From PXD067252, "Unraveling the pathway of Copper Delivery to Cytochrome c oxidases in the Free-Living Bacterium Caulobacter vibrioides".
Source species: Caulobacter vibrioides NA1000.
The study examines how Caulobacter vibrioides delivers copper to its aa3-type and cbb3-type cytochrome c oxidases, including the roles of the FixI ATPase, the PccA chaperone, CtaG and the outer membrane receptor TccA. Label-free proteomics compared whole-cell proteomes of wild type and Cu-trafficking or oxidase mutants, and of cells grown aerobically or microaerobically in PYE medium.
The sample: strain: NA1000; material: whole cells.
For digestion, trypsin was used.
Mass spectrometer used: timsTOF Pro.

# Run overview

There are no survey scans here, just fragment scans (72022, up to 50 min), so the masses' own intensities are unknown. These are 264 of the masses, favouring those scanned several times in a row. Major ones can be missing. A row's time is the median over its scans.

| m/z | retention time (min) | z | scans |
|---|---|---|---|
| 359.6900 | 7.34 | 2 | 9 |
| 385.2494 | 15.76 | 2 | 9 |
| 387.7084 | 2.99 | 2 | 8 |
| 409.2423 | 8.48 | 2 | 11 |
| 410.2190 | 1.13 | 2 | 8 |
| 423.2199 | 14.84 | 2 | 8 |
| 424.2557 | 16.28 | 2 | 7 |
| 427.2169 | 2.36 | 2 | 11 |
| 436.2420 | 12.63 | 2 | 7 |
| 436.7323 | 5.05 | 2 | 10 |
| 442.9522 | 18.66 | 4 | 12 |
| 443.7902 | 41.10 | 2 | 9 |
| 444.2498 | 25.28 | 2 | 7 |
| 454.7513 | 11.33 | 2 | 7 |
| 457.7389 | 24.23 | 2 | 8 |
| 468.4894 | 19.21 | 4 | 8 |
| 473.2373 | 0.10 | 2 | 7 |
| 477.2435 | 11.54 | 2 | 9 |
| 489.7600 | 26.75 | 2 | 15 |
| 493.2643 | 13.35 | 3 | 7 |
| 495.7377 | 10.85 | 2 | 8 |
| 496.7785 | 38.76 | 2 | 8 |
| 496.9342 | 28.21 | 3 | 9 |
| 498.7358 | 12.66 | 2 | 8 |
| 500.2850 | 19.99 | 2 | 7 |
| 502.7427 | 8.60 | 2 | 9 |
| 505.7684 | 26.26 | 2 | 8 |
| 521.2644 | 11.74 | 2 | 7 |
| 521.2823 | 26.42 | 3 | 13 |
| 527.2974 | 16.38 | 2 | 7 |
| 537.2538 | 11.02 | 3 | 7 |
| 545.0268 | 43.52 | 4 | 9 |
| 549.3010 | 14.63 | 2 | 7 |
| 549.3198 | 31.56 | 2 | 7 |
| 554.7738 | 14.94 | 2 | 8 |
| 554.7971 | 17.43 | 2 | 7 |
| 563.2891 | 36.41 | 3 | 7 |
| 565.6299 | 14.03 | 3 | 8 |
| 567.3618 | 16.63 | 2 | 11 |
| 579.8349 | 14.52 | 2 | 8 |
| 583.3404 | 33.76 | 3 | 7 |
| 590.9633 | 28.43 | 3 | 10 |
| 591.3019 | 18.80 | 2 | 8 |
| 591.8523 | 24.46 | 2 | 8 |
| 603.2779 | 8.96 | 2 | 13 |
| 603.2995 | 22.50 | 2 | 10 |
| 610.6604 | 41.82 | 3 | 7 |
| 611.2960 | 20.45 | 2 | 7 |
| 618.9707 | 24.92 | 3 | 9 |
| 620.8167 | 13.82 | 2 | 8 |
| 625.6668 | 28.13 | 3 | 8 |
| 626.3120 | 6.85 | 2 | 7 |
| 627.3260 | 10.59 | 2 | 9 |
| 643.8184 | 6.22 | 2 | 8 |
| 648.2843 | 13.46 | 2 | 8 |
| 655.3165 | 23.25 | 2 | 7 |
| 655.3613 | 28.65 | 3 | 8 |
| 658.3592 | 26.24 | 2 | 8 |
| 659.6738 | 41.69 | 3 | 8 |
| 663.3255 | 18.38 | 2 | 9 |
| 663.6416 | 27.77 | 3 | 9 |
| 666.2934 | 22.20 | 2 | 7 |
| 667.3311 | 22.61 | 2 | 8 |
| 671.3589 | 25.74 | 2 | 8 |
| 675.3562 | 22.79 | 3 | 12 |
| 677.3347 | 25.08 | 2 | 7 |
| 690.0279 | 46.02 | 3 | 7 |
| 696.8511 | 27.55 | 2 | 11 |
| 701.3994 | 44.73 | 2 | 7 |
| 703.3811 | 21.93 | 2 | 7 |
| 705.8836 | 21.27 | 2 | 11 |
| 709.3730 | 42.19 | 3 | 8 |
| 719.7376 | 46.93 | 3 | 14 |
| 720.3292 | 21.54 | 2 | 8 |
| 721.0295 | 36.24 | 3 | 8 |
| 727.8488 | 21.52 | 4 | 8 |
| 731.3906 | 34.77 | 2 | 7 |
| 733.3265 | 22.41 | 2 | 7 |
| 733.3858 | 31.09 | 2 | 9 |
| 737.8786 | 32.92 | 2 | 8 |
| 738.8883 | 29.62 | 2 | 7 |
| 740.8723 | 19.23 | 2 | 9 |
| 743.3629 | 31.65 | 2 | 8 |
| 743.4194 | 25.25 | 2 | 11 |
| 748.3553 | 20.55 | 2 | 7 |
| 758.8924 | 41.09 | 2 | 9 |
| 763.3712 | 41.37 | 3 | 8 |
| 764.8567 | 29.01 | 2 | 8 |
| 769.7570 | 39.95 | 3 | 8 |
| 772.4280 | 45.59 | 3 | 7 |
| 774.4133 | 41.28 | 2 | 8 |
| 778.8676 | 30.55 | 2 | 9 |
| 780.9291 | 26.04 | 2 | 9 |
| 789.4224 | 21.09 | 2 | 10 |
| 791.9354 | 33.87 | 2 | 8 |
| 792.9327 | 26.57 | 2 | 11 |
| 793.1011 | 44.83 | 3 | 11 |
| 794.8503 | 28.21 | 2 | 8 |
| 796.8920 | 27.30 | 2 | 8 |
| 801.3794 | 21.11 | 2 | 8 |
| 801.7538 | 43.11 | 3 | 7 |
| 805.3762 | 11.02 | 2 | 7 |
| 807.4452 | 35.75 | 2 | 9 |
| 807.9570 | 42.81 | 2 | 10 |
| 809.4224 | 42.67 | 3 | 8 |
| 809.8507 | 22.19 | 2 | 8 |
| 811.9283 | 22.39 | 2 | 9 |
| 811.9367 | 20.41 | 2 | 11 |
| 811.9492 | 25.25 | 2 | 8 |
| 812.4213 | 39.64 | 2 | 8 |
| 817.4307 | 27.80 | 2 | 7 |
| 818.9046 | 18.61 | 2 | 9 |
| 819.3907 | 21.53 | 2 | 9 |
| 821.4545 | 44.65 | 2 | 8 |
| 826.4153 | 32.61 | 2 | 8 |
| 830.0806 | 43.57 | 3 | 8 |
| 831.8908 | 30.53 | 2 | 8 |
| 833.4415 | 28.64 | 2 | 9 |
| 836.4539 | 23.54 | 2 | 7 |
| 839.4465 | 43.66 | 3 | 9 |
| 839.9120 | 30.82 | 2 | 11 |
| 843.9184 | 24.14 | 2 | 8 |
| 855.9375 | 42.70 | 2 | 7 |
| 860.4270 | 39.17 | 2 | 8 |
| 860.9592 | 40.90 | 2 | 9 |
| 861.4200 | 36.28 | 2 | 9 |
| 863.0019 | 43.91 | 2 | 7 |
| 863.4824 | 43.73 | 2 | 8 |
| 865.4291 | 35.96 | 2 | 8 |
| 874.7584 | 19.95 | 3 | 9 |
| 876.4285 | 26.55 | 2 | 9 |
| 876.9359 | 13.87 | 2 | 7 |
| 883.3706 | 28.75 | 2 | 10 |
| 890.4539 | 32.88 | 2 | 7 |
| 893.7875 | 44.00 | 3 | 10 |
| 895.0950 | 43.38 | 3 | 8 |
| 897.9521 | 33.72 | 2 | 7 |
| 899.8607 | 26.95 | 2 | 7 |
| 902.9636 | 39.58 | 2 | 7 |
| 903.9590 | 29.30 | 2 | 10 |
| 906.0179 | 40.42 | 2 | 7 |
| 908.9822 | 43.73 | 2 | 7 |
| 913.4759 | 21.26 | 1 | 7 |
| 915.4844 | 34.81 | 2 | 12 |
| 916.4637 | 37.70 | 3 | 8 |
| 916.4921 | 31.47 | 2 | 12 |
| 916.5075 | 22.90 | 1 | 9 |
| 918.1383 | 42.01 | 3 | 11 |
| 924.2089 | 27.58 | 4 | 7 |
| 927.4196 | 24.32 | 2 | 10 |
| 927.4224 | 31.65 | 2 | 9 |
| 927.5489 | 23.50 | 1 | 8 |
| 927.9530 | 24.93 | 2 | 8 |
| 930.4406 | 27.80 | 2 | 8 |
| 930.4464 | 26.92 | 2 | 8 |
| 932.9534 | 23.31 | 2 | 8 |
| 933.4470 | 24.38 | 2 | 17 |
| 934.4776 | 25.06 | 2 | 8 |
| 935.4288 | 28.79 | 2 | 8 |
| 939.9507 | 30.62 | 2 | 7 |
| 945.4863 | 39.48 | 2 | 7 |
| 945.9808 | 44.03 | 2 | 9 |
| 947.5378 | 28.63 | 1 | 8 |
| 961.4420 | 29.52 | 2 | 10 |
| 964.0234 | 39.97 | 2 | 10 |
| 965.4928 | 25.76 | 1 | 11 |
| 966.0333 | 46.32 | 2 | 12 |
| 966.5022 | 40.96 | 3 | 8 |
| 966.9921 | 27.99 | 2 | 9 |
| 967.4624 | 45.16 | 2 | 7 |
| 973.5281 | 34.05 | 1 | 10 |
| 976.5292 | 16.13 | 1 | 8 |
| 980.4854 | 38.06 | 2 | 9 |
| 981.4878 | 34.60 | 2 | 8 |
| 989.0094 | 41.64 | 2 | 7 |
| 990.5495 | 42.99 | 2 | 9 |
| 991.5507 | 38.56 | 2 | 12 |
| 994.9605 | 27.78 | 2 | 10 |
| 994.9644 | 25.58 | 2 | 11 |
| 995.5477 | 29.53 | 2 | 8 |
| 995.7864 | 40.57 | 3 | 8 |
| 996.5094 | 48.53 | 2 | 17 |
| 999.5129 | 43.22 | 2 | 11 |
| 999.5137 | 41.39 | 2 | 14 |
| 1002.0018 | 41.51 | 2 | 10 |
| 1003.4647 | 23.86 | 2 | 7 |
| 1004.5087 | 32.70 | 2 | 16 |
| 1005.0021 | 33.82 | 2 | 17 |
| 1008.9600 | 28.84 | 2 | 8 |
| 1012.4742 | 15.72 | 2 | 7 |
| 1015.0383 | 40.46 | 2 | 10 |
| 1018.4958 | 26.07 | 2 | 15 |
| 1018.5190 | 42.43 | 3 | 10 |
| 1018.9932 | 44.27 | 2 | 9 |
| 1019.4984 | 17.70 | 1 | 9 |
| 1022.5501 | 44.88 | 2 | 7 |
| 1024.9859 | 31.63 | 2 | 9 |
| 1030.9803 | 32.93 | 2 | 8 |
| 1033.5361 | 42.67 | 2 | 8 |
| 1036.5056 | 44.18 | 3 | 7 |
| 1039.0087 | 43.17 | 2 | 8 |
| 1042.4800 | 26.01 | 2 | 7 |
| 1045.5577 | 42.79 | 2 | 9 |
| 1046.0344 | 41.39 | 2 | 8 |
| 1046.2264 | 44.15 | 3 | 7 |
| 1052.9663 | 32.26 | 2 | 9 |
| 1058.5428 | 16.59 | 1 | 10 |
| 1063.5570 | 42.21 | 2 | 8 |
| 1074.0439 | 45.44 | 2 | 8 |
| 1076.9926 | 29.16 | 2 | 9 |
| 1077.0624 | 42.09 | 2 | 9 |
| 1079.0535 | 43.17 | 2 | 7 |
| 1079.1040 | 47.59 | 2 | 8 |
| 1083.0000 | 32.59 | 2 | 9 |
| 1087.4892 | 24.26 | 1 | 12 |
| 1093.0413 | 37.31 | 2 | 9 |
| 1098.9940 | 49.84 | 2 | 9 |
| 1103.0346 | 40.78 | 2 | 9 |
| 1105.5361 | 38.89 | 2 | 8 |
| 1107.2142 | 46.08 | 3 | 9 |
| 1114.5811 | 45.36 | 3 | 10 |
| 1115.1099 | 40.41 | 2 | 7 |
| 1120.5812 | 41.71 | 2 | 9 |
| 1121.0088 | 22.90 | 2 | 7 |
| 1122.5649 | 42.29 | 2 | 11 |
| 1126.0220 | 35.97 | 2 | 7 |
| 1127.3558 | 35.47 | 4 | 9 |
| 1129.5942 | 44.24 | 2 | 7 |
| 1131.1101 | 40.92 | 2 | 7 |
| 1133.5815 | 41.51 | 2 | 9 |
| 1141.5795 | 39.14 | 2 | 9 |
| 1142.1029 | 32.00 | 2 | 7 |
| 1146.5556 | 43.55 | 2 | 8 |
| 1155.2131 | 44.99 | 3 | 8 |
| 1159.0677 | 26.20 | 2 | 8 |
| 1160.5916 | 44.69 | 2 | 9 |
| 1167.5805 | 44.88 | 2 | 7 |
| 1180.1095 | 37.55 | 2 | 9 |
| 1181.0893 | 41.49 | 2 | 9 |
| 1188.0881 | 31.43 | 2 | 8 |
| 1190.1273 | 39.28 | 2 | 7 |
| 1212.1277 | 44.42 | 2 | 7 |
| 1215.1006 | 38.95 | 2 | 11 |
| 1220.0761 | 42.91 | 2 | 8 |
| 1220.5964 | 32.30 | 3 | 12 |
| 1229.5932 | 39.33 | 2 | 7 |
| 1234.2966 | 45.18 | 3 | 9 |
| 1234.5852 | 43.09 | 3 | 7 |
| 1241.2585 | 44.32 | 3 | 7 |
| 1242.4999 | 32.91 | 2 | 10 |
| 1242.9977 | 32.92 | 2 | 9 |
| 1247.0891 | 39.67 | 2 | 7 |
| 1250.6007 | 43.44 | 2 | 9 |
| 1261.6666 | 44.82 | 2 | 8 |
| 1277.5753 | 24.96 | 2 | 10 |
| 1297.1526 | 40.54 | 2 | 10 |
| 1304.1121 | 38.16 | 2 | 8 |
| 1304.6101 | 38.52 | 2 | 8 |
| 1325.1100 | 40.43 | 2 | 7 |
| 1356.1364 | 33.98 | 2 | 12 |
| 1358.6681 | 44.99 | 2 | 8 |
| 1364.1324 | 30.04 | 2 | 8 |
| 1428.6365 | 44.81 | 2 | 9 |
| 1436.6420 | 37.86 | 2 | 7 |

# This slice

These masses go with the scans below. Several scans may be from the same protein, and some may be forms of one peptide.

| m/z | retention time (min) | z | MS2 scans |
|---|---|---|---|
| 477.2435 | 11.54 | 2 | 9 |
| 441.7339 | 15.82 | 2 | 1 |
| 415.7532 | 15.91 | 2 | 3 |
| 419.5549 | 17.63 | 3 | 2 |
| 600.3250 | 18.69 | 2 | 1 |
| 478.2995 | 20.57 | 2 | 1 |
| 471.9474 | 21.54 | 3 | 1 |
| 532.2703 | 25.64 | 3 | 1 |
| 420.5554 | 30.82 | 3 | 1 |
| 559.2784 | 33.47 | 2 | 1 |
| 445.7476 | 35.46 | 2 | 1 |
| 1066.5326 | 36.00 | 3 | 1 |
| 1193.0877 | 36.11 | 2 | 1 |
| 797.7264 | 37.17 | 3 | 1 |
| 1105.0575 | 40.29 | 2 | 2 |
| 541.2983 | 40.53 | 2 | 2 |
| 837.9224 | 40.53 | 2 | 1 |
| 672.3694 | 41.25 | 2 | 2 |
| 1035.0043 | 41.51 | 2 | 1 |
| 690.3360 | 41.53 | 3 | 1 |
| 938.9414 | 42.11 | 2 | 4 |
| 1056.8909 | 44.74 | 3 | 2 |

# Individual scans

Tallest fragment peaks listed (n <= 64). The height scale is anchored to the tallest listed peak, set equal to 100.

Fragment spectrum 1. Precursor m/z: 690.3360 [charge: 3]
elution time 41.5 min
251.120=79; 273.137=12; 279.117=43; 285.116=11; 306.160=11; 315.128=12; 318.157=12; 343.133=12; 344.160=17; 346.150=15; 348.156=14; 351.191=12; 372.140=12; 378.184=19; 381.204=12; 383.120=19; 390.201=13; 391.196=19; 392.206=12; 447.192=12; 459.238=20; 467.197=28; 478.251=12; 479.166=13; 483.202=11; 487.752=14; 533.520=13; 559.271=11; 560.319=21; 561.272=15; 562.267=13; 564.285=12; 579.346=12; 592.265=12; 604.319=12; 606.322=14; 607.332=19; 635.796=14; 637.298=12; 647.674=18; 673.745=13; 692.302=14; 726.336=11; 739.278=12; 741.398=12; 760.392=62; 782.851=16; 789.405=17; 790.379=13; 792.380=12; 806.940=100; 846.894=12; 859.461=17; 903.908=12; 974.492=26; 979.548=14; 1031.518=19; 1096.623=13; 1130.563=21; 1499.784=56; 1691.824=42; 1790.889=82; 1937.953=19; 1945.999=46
Top candidate: MFVDGFLEVGDVAEQEKR, 99%
From: Heat-inducible transcription repressor HrcA (hrcA, B8GXP3)
What each peak is: 251.120 [a2], 279.117 [b2], 378.184 [b3], 390.201 [internal FLE], 487.752 [y8^2+], 560.319 [y4], 760.392 [y6], 792.380 [b7-H2O], 859.461 [y7], 974.492 [y8], 1031.518 [y9], 1130.563 [y10], 1691.824 [y15], 1790.889 [y16], 1937.953 [y17]

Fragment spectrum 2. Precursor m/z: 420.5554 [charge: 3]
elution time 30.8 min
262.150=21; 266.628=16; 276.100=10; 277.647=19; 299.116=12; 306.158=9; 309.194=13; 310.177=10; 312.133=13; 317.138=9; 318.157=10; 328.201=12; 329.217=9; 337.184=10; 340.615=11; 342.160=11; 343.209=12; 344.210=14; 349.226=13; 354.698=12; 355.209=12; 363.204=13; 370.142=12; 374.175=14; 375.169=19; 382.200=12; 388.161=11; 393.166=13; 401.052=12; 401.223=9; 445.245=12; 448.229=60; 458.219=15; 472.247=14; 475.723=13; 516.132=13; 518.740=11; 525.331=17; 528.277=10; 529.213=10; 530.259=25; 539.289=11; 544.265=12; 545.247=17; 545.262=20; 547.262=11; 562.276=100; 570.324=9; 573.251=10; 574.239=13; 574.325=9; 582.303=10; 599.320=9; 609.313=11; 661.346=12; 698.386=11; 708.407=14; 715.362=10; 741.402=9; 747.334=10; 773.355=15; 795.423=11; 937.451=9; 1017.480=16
Top candidate: PKPFEVNWSR, 99%
From: Epoxide hydrolase (CCNA_03188, A0A0H3CE67)
What each peak is: 262.150 [y2], 388.161 [internal NWS], 448.229 [y3], 544.265 [y4-H2O], 545.247 [y4-NH3], 562.276 [y4], 599.320 [b5], 661.346 [y5], 698.386 [b6], 773.355 [y6-NH3], 937.451 [y7], 1017.480 [y8-NH3]

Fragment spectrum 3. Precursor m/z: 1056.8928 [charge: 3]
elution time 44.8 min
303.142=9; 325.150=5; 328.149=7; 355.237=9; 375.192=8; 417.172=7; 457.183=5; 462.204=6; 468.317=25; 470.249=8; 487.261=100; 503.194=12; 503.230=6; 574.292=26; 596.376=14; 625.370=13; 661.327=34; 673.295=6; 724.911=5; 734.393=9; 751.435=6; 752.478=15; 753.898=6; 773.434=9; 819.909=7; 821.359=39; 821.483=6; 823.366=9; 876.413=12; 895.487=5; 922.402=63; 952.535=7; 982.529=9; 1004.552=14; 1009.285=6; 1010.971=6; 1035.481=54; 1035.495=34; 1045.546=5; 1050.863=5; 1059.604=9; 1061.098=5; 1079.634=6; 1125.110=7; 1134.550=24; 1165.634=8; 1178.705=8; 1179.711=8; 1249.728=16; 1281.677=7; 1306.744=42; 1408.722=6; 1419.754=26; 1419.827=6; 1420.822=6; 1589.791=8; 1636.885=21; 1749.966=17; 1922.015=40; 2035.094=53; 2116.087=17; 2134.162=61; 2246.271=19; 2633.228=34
Top candidate: LAVALGARPETVAGLC[Carbamidomethyl]GLGDLVLTC[Carbamidomethyl]SSPQSR, 99%
From: Glycerol-3-phosphate dehydrogenase [NAD(P)+] (gpsA, P58141)
What each peak is: 328.149 [internal PET], 355.237 [b4], 462.204 [internal LTC[Carbamidomethyl]S], 468.317 [b5], 487.261 [y4], 574.292 [y5], 596.376 [b7], 625.370 [b13^2+], 661.327 [y6], 752.478 [b8], 821.359 [y7], 895.487 [b19-NH3^2+], 922.402 [y8], 1035.495 [y9], 1079.634 [b11], 1134.550 [y10], 1165.634 [b24-H2O^2+], 1178.705 [b12], 1179.711 [b12 isotope], 1249.728 [b13], 1306.744 [b14], 1419.827 [b15], 1420.822 [b15 isotope], 1589.791 [y15], 1636.885 [b17], 1749.966 [b18], 1922.015 [b20], 2035.094 [b21], 2134.162 [b22]

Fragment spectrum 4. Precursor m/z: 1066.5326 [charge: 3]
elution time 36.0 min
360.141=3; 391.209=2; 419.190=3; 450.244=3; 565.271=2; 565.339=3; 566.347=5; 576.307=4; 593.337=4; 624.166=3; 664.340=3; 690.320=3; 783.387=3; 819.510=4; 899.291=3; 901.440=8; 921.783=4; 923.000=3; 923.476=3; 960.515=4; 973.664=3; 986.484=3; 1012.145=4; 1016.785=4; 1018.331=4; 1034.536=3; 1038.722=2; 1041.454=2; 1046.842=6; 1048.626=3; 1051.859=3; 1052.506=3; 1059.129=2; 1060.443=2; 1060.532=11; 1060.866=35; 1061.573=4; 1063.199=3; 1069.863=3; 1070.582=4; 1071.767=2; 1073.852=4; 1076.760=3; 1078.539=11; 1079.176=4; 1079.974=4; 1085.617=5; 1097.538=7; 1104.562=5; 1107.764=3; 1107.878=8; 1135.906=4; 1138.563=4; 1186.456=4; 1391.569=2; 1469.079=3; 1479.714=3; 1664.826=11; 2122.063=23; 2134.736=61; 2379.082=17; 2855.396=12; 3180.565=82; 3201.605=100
Top candidate: QLTHLLIYNNGEHPHQAQNPEVVDFAGR, 90%
From: Large ribosomal subunit protein uL13 (rplM, A0A0H3C7X8)
What each peak is: 450.244 [y4], 565.271 [y5], 576.307 [b5-NH3], 593.337 [b5], 664.340 [y6], 819.510 [b7], 901.440 [y16^2+], 1060.532 [p-H2O^3+], 1060.866 [p-NH3^3+], 1664.826 [y15], 2379.082 [y21], 2855.396 [y25]

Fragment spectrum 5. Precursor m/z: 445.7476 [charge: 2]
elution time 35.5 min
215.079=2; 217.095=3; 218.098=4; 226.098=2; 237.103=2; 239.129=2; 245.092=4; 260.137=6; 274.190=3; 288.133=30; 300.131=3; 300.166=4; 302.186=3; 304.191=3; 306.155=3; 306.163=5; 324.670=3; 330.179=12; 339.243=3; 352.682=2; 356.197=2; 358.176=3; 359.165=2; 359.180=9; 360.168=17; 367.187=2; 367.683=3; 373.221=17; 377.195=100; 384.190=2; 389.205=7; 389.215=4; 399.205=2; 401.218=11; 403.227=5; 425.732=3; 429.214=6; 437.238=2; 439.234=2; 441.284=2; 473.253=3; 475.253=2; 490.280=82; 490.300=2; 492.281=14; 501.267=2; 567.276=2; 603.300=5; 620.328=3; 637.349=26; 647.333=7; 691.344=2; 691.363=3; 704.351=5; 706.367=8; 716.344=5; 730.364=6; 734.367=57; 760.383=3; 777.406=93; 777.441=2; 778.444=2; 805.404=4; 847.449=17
Top candidate: LAS[Dehydrated]FIAMR, 90%
From: Large ribosomal subunit protein uL13 (rplM, A0A0H3C7X8)
What each peak is: 217.095 [internal S[Dehydrated]F], 288.133 [internal AS[Dehydrated]F], 306.163 [y2], 330.179 [internal S[Dehydrated]FI], 360.168 [y3-NH3], 373.221 [a4], 377.195 [y3], 389.205 [y7^2+], 401.218 [b4], 437.238 [p-NH3^2+], 473.253 [y4-NH3], 490.280 [y4], 620.328 [y5-NH3], 637.349 [y5], 706.367 [y6], 760.383 [y7-NH3], 777.406 [y7]

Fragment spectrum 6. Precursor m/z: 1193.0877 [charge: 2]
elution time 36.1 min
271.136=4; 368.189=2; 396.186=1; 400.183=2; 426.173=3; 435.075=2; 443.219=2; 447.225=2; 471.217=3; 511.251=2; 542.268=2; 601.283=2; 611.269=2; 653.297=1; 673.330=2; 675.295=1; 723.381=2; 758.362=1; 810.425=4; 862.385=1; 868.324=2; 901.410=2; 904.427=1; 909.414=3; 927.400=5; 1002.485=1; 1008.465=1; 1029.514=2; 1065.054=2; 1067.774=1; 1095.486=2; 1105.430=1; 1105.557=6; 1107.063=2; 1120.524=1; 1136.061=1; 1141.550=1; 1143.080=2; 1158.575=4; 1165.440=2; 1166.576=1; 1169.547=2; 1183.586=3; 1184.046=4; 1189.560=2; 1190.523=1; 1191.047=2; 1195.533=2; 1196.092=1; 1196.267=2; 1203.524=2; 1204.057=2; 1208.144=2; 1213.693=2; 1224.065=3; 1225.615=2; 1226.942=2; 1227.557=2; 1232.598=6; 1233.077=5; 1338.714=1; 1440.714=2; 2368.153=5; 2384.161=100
Top candidate: unknown

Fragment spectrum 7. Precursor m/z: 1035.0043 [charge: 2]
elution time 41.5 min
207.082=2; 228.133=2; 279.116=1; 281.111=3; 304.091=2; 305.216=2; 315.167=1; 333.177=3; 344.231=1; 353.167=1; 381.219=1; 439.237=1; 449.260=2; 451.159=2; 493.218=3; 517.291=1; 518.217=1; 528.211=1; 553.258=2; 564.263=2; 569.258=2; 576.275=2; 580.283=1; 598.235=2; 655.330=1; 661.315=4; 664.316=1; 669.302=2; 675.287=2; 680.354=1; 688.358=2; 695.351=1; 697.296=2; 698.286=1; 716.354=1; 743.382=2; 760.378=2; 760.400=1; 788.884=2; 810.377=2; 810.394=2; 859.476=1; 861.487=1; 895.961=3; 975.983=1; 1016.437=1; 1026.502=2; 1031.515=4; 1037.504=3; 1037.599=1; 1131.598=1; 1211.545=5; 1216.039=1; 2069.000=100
The same neutral mass as scan 1, at another charge and at about the same time. The peaks in common include that scan's b2, y6, y7 and y9.
Top candidate: MFVDGFLEVGDVAEQEKR, 90%
From: Heat-inducible transcription repressor HrcA (hrcA, B8GXP3)
What each peak is: 279.116 [b2], 493.218 [b4], 697.296 [b6], 743.382 [y6-NH3], 760.400 [y6], 810.394 [b7], 859.476 [y7], 895.961 [y16^2+], 1026.502 [p-NH3^2+], 1031.515 [y9]

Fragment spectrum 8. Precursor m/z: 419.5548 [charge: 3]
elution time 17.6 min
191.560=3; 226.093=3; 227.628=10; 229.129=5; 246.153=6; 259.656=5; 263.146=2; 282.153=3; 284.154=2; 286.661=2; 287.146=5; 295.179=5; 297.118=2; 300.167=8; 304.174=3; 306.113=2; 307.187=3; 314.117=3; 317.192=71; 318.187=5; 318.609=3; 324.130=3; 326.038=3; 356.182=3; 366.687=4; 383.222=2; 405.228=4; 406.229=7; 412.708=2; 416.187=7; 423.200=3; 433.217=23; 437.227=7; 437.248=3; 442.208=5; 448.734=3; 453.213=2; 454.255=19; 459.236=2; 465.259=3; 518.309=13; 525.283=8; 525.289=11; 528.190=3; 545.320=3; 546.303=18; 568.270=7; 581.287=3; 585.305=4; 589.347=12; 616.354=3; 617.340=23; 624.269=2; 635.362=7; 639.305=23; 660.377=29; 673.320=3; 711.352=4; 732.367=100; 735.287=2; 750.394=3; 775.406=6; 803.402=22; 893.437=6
Top candidate: FRELADAHAAR, 99%
From: Oxacillin resistance-associated protein fmtC (CCNA_02127, A0A0H3C9V2)
What each peak is: 227.628 [y4^2+], 229.129 [y2-NH3], 246.153 [y2], 263.146 [y5^2+], 287.146 [b2-NH3], 300.167 [y3-NH3], 304.174 [b2], 317.192 [y3], 324.130 [internal DAH], 356.182 [y7^2+], 366.687 [b6^2+], 405.228 [a3], 416.187 [b3-NH3], 433.217 [b3], 437.227 [y4-NH3], 454.255 [y4], 518.309 [a4], 525.289 [y5], 546.303 [b4], 589.347 [a5], 617.340 [b5], 711.352 [y7], 732.367 [b6], 775.406 [a7], 803.402 [b7]

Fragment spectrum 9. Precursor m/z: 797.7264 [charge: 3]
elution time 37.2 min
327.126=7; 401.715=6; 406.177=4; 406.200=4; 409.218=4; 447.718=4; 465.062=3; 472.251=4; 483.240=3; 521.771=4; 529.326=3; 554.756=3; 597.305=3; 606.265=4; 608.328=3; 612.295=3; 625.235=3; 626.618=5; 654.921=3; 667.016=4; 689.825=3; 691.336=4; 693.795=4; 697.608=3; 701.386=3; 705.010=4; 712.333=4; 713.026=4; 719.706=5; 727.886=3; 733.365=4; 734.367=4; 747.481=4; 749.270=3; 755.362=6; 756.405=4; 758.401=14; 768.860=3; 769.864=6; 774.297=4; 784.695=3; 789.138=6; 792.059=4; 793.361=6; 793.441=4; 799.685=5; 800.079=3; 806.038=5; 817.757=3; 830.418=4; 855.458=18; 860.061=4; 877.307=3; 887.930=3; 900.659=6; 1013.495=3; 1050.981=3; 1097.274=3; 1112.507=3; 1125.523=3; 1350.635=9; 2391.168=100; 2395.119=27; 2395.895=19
Top candidate: MREDGKIDYIEWPGGDLPATK, 90%
From: SOS-regulated glyoxalase family protein (mmcA, A0A0H3CDK1)
What each peak is: 529.326 [y5], 554.756 [b9^2+], 701.386 [y7], 758.401 [y8], 768.860 [b12^2+], 792.059 [p-NH3^3+], 830.418 [b7], 855.458 [y9], 1350.635 [b11], 2391.168 [p]

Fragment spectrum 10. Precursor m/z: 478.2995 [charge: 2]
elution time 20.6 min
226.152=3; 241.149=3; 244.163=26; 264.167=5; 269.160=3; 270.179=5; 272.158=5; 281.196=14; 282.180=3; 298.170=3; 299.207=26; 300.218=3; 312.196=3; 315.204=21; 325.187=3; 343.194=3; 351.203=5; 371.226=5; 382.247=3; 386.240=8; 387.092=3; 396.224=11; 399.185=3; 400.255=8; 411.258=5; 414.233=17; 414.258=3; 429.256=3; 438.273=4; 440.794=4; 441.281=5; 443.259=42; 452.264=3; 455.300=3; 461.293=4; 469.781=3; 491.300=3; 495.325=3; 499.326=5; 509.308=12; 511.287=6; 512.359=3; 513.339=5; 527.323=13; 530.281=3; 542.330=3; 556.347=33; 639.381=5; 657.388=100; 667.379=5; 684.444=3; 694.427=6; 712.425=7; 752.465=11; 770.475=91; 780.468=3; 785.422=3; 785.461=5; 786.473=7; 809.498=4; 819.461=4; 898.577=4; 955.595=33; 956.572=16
Top candidate: GKLTLGAAPK, 99%
From: Glucose / sorbosone dehydrogenase (CCNA_01575, A0A0H3C7S1)
What each peak is: 244.163 [y2], 272.158 [internal TLG], 281.196 [b3-H2O], 282.180 [b3-NH3], 299.207 [b3], 312.196 [b7-H2O^2+], 315.204 [y3], 343.194 [internal TLGA], 382.247 [b4-H2O], 386.240 [y4], 400.255 [b4], 441.281 [y9-NH3^2+], 443.259 [y5], 469.781 [p-NH3^2+], 495.325 [b5-H2O], 513.339 [b5], 556.347 [y6], 639.381 [y7-H2O], 657.388 [y7], 684.444 [a8], 694.427 [b8-H2O], 712.425 [b8], 752.465 [y8-H2O], 770.475 [y8], 809.498 [b9], 898.577 [y9], 955.595 [p]

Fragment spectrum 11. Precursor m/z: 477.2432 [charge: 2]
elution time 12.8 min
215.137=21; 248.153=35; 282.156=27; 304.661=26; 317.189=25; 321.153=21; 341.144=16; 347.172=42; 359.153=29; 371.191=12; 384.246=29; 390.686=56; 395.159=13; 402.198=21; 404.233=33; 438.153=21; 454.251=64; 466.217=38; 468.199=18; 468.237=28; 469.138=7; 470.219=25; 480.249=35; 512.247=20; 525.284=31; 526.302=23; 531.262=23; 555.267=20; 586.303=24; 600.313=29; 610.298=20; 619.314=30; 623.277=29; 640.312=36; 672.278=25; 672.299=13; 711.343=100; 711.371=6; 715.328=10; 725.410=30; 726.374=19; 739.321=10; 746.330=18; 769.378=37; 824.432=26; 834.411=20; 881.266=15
Relative to scan 8, this peptide measures about 303.17 Da lighter. Shared peaks include that scan's y3, y4, y5 and y7.
Top candidate: ELADAHAAR, 99%
From: Oxacillin resistance-associated protein fmtC (CCNA_02127, A0A0H3C9V2)
What each peak is: 215.137 [a2], 317.189 [y3], 347.172 [y7-H2O^2+], 371.191 [internal LADA], 454.251 [y4], 468.237 [p-H2O^2+], 525.284 [y5], 623.277 [y6-NH3], 640.312 [y6], 711.343 [y7], 824.432 [y8]

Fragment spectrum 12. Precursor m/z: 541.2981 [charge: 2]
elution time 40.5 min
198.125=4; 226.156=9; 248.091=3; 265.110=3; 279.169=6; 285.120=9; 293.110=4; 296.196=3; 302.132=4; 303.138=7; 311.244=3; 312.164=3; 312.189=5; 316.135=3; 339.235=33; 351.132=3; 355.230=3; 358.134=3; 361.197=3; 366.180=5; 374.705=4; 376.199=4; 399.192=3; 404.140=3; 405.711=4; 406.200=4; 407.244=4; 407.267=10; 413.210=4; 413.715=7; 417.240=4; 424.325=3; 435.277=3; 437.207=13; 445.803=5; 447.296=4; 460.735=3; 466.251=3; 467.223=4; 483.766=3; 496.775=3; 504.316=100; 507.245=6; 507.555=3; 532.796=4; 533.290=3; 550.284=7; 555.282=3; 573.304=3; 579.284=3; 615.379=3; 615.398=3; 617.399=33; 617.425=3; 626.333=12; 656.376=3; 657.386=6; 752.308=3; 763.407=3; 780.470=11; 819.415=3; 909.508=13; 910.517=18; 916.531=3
Top candidate: ATEYIPKLF, 99%
From: Immunity protein CdzI (cdzI, A0A0H3IZB7)
What each peak is: 226.156 [internal PK], 279.169 [y2], 293.110 [internal EY], 302.132 [b3], 406.200 [internal EYI], 407.267 [y3], 496.775 [y8-H2O^2+], 504.316 [y4], 507.245 [internal TEYI], 532.796 [p-NH3^2+], 617.399 [y5], 780.470 [y6], 909.508 [y7], 916.531 [b8]

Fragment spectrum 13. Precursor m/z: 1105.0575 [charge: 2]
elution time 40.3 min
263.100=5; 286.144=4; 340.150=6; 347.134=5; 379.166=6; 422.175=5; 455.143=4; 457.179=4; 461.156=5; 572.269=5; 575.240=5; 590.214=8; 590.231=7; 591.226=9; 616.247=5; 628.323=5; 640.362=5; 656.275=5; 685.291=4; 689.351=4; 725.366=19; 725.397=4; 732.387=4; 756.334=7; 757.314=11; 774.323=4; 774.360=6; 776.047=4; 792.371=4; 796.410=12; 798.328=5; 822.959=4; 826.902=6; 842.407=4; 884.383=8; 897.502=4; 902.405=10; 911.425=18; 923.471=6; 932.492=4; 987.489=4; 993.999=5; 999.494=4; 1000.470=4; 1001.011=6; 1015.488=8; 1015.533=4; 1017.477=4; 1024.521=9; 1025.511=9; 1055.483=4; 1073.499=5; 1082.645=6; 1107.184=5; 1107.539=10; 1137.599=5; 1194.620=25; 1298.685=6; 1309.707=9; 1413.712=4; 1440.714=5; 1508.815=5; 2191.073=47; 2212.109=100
Top candidate: NTMQDLAQLGLLDAPHTSAGR, 99%
From: Heat-inducible transcription repressor HrcA (hrcA, B8GXP3)
What each peak is: 347.134 [b3], 457.179 [b4-H2O], 590.231 [b5], 628.323 [y6], 685.291 [b6-H2O], 725.366 [y7], 756.334 [b7-H2O], 757.314 [b7-NH3], 774.360 [b7], 796.410 [y8], 884.383 [b8-H2O], 902.405 [b8], 911.425 [y9], 923.471 [y18-NH3^2+], 987.489 [a9], 1015.488 [b9], 1024.521 [y10], 1055.483 [b10-NH3], 1137.599 [y11], 1194.620 [y12], 1298.685 [b12], 1413.712 [b13]

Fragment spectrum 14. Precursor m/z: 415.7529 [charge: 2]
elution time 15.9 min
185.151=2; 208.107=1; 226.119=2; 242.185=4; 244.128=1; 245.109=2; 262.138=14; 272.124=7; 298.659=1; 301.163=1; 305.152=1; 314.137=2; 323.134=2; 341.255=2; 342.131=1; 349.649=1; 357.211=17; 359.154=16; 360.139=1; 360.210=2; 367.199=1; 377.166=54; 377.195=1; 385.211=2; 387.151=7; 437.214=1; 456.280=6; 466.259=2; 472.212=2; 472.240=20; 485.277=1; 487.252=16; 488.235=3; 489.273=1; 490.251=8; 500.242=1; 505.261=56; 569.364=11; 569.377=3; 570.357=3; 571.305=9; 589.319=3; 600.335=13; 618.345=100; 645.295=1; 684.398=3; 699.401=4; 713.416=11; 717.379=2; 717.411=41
Top candidate: LVLKDDK, 99%
From: Glucose / sorbosone dehydrogenase (CCNA_01575, A0A0H3C7S1)
What each peak is: 242.185 [internal LK], 244.128 [y2-H2O], 245.109 [y2-NH3], 262.138 [y2], 301.163 [y5-NH3^2+], 341.255 [internal VLK], 357.211 [internal LKD], 359.154 [y3-H2O], 360.139 [y3-NH3], 377.166 [y3], 456.280 [internal VLKD], 472.240 [internal LKDD], 487.252 [y4-H2O], 488.235 [y4-NH3], 505.261 [y4], 569.364 [b5], 600.335 [y5-H2O], 618.345 [y5], 684.398 [b6], 699.401 [y6-H2O], 717.411 [y6]

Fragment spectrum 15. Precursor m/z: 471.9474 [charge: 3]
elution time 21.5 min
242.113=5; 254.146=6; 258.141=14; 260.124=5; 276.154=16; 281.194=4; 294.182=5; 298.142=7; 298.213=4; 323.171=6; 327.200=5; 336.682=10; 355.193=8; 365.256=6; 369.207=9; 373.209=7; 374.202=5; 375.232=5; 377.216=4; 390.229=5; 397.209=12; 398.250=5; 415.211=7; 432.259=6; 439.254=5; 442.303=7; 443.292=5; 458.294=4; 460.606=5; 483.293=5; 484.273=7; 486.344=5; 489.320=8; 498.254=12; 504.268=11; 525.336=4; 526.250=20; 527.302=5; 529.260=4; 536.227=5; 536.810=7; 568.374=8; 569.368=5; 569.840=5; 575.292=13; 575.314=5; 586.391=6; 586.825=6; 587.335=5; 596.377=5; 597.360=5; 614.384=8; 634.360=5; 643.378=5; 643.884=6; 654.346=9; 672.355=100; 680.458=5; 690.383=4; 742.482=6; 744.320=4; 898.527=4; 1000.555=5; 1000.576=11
Top candidate: KITASLKPAEVEK, 99%
From: Large ribosomal subunit protein uL13 (rplM, A0A0H3C7X8)
What each peak is: 242.113 [internal TAS-H2O], 258.141 [y2-H2O], 260.124 [internal TAS], 276.154 [y2], 298.142 [internal PAE], 336.682 [y6^2+], 373.209 [internal ITAS], 397.209 [internal PAEV], 483.293 [b5-H2O], 484.273 [b5-NH3], 504.268 [y4], 526.250 [internal PAEVE], 527.302 [y10-H2O^2+], 569.840 [b11^2+], 575.314 [y5], 586.391 [a6], 586.825 [y11^2+], 596.377 [b6-H2O], 597.360 [b6-NH3], 614.384 [b6], 634.360 [b12^2+], 643.378 [y12^2+], 643.884 [y12^2+ isotope], 654.346 [y6-H2O], 672.355 [y6], 742.482 [b7], 1000.576 [y9]

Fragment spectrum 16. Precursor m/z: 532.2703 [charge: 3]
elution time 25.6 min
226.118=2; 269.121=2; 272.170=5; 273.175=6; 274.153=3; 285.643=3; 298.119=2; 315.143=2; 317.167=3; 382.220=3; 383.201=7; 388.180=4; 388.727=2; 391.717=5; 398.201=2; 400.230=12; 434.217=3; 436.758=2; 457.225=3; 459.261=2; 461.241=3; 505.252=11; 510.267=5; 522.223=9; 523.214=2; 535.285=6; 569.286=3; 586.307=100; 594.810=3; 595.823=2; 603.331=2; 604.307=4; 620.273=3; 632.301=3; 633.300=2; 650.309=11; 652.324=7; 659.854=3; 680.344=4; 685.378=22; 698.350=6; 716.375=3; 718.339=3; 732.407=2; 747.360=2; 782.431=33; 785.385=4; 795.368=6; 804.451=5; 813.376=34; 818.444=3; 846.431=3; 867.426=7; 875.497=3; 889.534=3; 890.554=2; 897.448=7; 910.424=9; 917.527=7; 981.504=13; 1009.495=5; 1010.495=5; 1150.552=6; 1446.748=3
Top candidate: YKDKYDPVWQPR, 99%
From: Oxacillin resistance-associated protein fmtC (CCNA_02127, A0A0H3C9V2)
What each peak is: 226.118 [internal QP], 272.170 [y2], 274.153 [b2-H2O], 315.143 [internal WQ], 382.220 [y3-H2O], 383.201 [y3-NH3], 391.717 [y6^2+], 400.230 [y3], 505.252 [b8^2+], 535.285 [b4], 569.286 [y4-NH3], 586.307 [y4], 594.810 [y9^2+], 652.324 [y10^2+], 680.344 [b5-H2O], 685.378 [y5], 698.350 [b5], 716.375 [y11^2+], 782.431 [y6], 785.385 [a6], 795.368 [b6-H2O], 813.376 [b6], 897.448 [y7], 910.424 [b7], 981.504 [a8], 1009.495 [b8], 1010.495 [b8 isotope]

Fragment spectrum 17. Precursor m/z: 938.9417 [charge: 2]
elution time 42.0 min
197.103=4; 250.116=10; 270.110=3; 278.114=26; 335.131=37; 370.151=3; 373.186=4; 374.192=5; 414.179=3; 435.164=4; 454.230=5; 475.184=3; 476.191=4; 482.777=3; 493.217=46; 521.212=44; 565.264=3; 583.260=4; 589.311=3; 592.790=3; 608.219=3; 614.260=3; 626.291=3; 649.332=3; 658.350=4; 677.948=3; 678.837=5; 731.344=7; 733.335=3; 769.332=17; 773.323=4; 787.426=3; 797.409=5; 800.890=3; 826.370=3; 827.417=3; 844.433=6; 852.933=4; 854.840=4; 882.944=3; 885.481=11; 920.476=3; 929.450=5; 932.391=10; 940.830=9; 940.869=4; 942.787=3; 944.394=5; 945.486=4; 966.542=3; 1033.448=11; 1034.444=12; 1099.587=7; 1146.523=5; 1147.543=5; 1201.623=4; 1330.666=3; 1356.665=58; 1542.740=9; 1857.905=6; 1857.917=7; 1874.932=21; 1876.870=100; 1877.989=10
Top candidate: NYGWPLITYGEEYSGK, 99%
From: Glucose / sorbosone dehydrogenase (CCNA_01575, A0A0H3C7S1)
What each peak is: 250.116 [a2], 278.114 [b2], 335.131 [b3], 454.230 [y4], 493.217 [a4], 521.212 [b4], 565.264 [y5-H2O], 678.837 [y12^2+], 731.344 [b6], 769.332 [y7], 827.417 [b7-NH3], 844.433 [b7], 932.391 [y8], 945.486 [b8], 1033.448 [y9], 1034.444 [y9 isotope], 1146.523 [y10], 1147.543 [b10-H2O], 1356.665 [y12], 1542.740 [y13], 1876.870 [p]

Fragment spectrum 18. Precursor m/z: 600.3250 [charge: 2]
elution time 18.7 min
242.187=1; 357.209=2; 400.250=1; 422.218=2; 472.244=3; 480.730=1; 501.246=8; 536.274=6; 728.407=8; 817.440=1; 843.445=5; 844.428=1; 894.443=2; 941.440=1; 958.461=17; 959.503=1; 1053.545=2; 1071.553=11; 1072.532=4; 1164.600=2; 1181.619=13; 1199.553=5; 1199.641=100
Top candidate: KLDDKVYYR, 99%
From: Large ribosomal subunit protein uL13 (rplM, A0A0H3C7X8)
What each peak is: 242.187 [b2], 357.209 [b3], 422.218 [y6^2+], 472.244 [b4], 501.246 [y3], 536.274 [y8^2+], 728.407 [y5], 843.445 [y6], 941.440 [y7-NH3], 958.461 [y7], 1053.545 [y8-H2O], 1071.553 [y8], 1199.641 [p]

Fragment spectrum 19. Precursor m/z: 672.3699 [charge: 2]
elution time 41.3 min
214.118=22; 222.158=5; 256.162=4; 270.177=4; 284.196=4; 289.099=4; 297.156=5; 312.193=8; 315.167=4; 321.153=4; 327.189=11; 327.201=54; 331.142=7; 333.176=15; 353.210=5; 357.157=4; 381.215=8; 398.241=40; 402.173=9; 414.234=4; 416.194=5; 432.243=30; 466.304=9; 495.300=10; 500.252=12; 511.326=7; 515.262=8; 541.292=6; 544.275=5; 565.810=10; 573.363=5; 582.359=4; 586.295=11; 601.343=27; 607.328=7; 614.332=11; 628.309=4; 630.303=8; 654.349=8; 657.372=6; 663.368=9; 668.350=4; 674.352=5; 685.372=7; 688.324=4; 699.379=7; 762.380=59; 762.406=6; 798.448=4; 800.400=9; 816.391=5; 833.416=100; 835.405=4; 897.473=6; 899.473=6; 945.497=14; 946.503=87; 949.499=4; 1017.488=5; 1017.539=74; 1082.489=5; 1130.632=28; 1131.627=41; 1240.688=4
Top candidate: NVLAIAC[Carbamidomethyl]GIVEGK, 99%
From: Glycerol-3-phosphate dehydrogenase [NAD(P)+] (gpsA, P58141)
What each peak is: 214.118 [b2], 284.196 [internal VLA], 315.167 [y3-H2O], 327.201 [b3], 331.142 [internal C[Carbamidomethyl]GI], 333.176 [y3], 381.215 [b4-NH3], 398.241 [b4], 414.234 [y4-H2O], 416.194 [internal AIAC[Carbamidomethyl]], 432.243 [y4], 511.326 [b5], 565.810 [y11^2+], 582.359 [b6], 663.368 [p-H2O^2+], 762.380 [y7], 816.391 [y8-NH3], 833.416 [y8], 946.503 [y9], 1017.539 [y10], 1130.632 [y11]

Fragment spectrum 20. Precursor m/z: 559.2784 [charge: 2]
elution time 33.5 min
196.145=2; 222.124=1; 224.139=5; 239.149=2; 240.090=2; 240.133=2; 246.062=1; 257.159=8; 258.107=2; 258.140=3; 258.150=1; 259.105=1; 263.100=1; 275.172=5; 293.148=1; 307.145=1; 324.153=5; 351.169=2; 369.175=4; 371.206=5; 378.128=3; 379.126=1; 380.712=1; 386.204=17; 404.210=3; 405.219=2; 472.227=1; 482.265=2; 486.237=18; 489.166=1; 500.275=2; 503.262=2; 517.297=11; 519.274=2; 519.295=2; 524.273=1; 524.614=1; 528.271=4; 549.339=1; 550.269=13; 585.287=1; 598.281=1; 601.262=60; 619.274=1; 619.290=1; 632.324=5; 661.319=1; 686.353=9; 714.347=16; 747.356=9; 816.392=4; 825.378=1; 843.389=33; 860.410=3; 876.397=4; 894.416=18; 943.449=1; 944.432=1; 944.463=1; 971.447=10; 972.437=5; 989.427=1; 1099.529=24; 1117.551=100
Top candidate: not identified

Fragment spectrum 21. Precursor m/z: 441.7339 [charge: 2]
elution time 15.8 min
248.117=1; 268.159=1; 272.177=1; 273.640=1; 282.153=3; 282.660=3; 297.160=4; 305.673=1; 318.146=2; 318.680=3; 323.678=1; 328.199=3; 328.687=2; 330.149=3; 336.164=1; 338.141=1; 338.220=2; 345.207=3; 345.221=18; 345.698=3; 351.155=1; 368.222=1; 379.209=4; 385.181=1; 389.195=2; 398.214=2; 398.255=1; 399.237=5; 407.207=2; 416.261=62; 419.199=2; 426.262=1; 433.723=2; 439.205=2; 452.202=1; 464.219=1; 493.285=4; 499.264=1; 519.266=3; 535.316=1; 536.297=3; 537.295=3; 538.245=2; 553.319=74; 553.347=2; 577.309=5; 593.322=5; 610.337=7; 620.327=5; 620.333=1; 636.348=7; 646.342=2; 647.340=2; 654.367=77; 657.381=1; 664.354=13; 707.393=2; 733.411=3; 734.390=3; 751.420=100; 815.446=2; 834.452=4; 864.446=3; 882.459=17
Top candidate: MPTHAGLR, 99%
From: Heat-inducible transcription repressor HrcA (hrcA, B8GXP3)
What each peak is: 318.680 [y6-H2O^2+], 328.199 [y3-NH3], 330.149 [b3], 336.164 [internal PTH], 345.221 [y3], 379.209 [internal HAGL], 399.237 [y4-NH3], 416.261 [y4], 536.297 [y5-NH3], 538.245 [b5], 553.319 [y5], 577.309 [internal PTHAGL], 654.367 [y6], 733.411 [y7-H2O], 734.390 [y7-NH3], 751.420 [y7], 882.459 [p]

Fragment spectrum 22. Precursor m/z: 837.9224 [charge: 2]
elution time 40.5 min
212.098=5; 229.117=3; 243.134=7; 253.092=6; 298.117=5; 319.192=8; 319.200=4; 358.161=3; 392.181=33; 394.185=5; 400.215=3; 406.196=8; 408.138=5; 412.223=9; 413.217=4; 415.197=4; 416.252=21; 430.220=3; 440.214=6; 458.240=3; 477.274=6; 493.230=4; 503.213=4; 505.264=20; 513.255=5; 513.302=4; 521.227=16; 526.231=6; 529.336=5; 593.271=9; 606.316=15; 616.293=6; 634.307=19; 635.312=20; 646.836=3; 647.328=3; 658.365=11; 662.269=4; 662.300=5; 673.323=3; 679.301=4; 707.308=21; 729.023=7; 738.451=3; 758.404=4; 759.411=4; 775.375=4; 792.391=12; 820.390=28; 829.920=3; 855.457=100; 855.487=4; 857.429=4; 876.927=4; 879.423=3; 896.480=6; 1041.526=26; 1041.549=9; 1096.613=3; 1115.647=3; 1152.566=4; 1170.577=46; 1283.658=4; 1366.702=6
Against scan 9, this peptide measures about 716.33 Da lighter. The peaks in common include that scan's y5, y8 and y9. Shifted by that mass: that scan's b11 to 634.307 (b5 here).
Top candidate: IDYIEWPGGDLPATK, 99%
From: SOS-regulated glyoxalase family protein (mmcA, A0A0H3CDK1)
What each peak is: 229.117 [b2], 243.134 [internal IE], 319.200 [y3], 392.181 [b3], 406.196 [internal YIE], 416.252 [y4], 440.214 [internal PGGDL], 505.264 [b4], 521.227 [internal DYIE], 529.336 [y5], 606.316 [a5], 616.293 [b5-H2O], 634.307 [b5], 758.404 [y8], 792.391 [a6], 820.390 [b6], 855.457 [y9], 1041.526 [y10], 1152.566 [y11-H2O], 1170.577 [y11], 1283.658 [y12]

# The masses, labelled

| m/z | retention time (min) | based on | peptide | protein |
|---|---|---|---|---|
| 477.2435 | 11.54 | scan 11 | ELADAHAAR | Oxacillin resistance-associated protein fmtC (A0A0H3C9V2) |
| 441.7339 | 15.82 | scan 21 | MPTHAGLR | hrcA |
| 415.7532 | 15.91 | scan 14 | LVLKDDK | Glucose / sorbosone dehydrogenase (A0A0H3C7S1) |
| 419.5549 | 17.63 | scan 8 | FRELADAHAAR | Oxacillin resistance-associated protein fmtC (A0A0H3C9V2) |
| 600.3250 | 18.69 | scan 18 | KLDDKVYYR | rplM |
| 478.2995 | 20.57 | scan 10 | GKLTLGAAPK | Glucose / sorbosone dehydrogenase (A0A0H3C7S1) |
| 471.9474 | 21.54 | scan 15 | KITASLKPAEVEK | rplM |
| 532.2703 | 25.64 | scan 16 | YKDKYDPVWQPR | Oxacillin resistance-associated protein fmtC (A0A0H3C9V2) |
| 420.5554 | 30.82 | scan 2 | PKPFEVNWSR | Epoxide hydrolase (A0A0H3CE67) |
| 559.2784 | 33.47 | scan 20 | unknown | - |
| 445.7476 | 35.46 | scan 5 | LAS[Dehydrated]FIAMR | rplM |
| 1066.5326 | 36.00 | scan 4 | QLTHLLIYNNGEHPHQAQNPEVVDFAGR | rplM |
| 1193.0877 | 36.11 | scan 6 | unknown | - |
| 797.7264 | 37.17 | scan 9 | MREDGKIDYIEWPGGDLPATK | mmcA |
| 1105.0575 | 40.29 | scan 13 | NTMQDLAQLGLLDAPHTSAGR | hrcA |
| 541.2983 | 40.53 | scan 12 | ATEYIPKLF | cdzI |
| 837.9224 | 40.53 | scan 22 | IDYIEWPGGDLPATK | mmcA |
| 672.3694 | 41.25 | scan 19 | NVLAIAC[Carbamidomethyl]GIVEGK | gpsA |
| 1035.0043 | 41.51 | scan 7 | MFVDGFLEVGDVAEQEKR | hrcA |
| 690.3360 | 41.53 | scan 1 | MFVDGFLEVGDVAEQEKR | hrcA |
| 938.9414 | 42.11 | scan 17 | NYGWPLITYGEEYSGK | Glucose / sorbosone dehydrogenase (A0A0H3C7S1) |
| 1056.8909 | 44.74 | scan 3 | LAVALGARPETVAGLC[Carbamidomethyl]GLGDLVLTC[Carbamidomethyl]SSPQSR | gpsA |

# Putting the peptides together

- Scans 1, 7, 13 and 21: 3 peptides of Heat-inducible transcription repressor HrcA (hrcA, B8GXP3). These scans cover residues 59-105 of its 358 residues.
- Scans 3 and 19: 2 peptides of Glycerol-3-phosphate dehydrogenase [NAD(P)+] (gpsA, P58141). These scans cover residues 191-203 and 224-254 of its 331 residues.
- Scans 4, 5, 15 and 18: 4 peptides of Large ribosomal subunit protein uL13 (rplM, A0A0H3C7X8). These scans cover residues 3-15, 30-37, 70-78 and 122-149 of its 157 residues.
- Scans 8, 11 and 16: 3 peptides of Oxacillin resistance-associated protein fmtC (CCNA_02127, A0A0H3C9V2). These scans cover residues 283-293 and 501-512 of its 553 residues.
- Scans 9 and 22: 2 peptides of SOS-regulated glyoxalase family protein (mmcA, A0A0H3CDK1). These scans cover residues 1-21 of its 117 residues.
- Scans 10, 14 and 17: 3 peptides of Glucose / sorbosone dehydrogenase (CCNA_01575, A0A0H3C7S1). These scans cover residues 155-164, 287-302 and 358-364 of its 408 residues.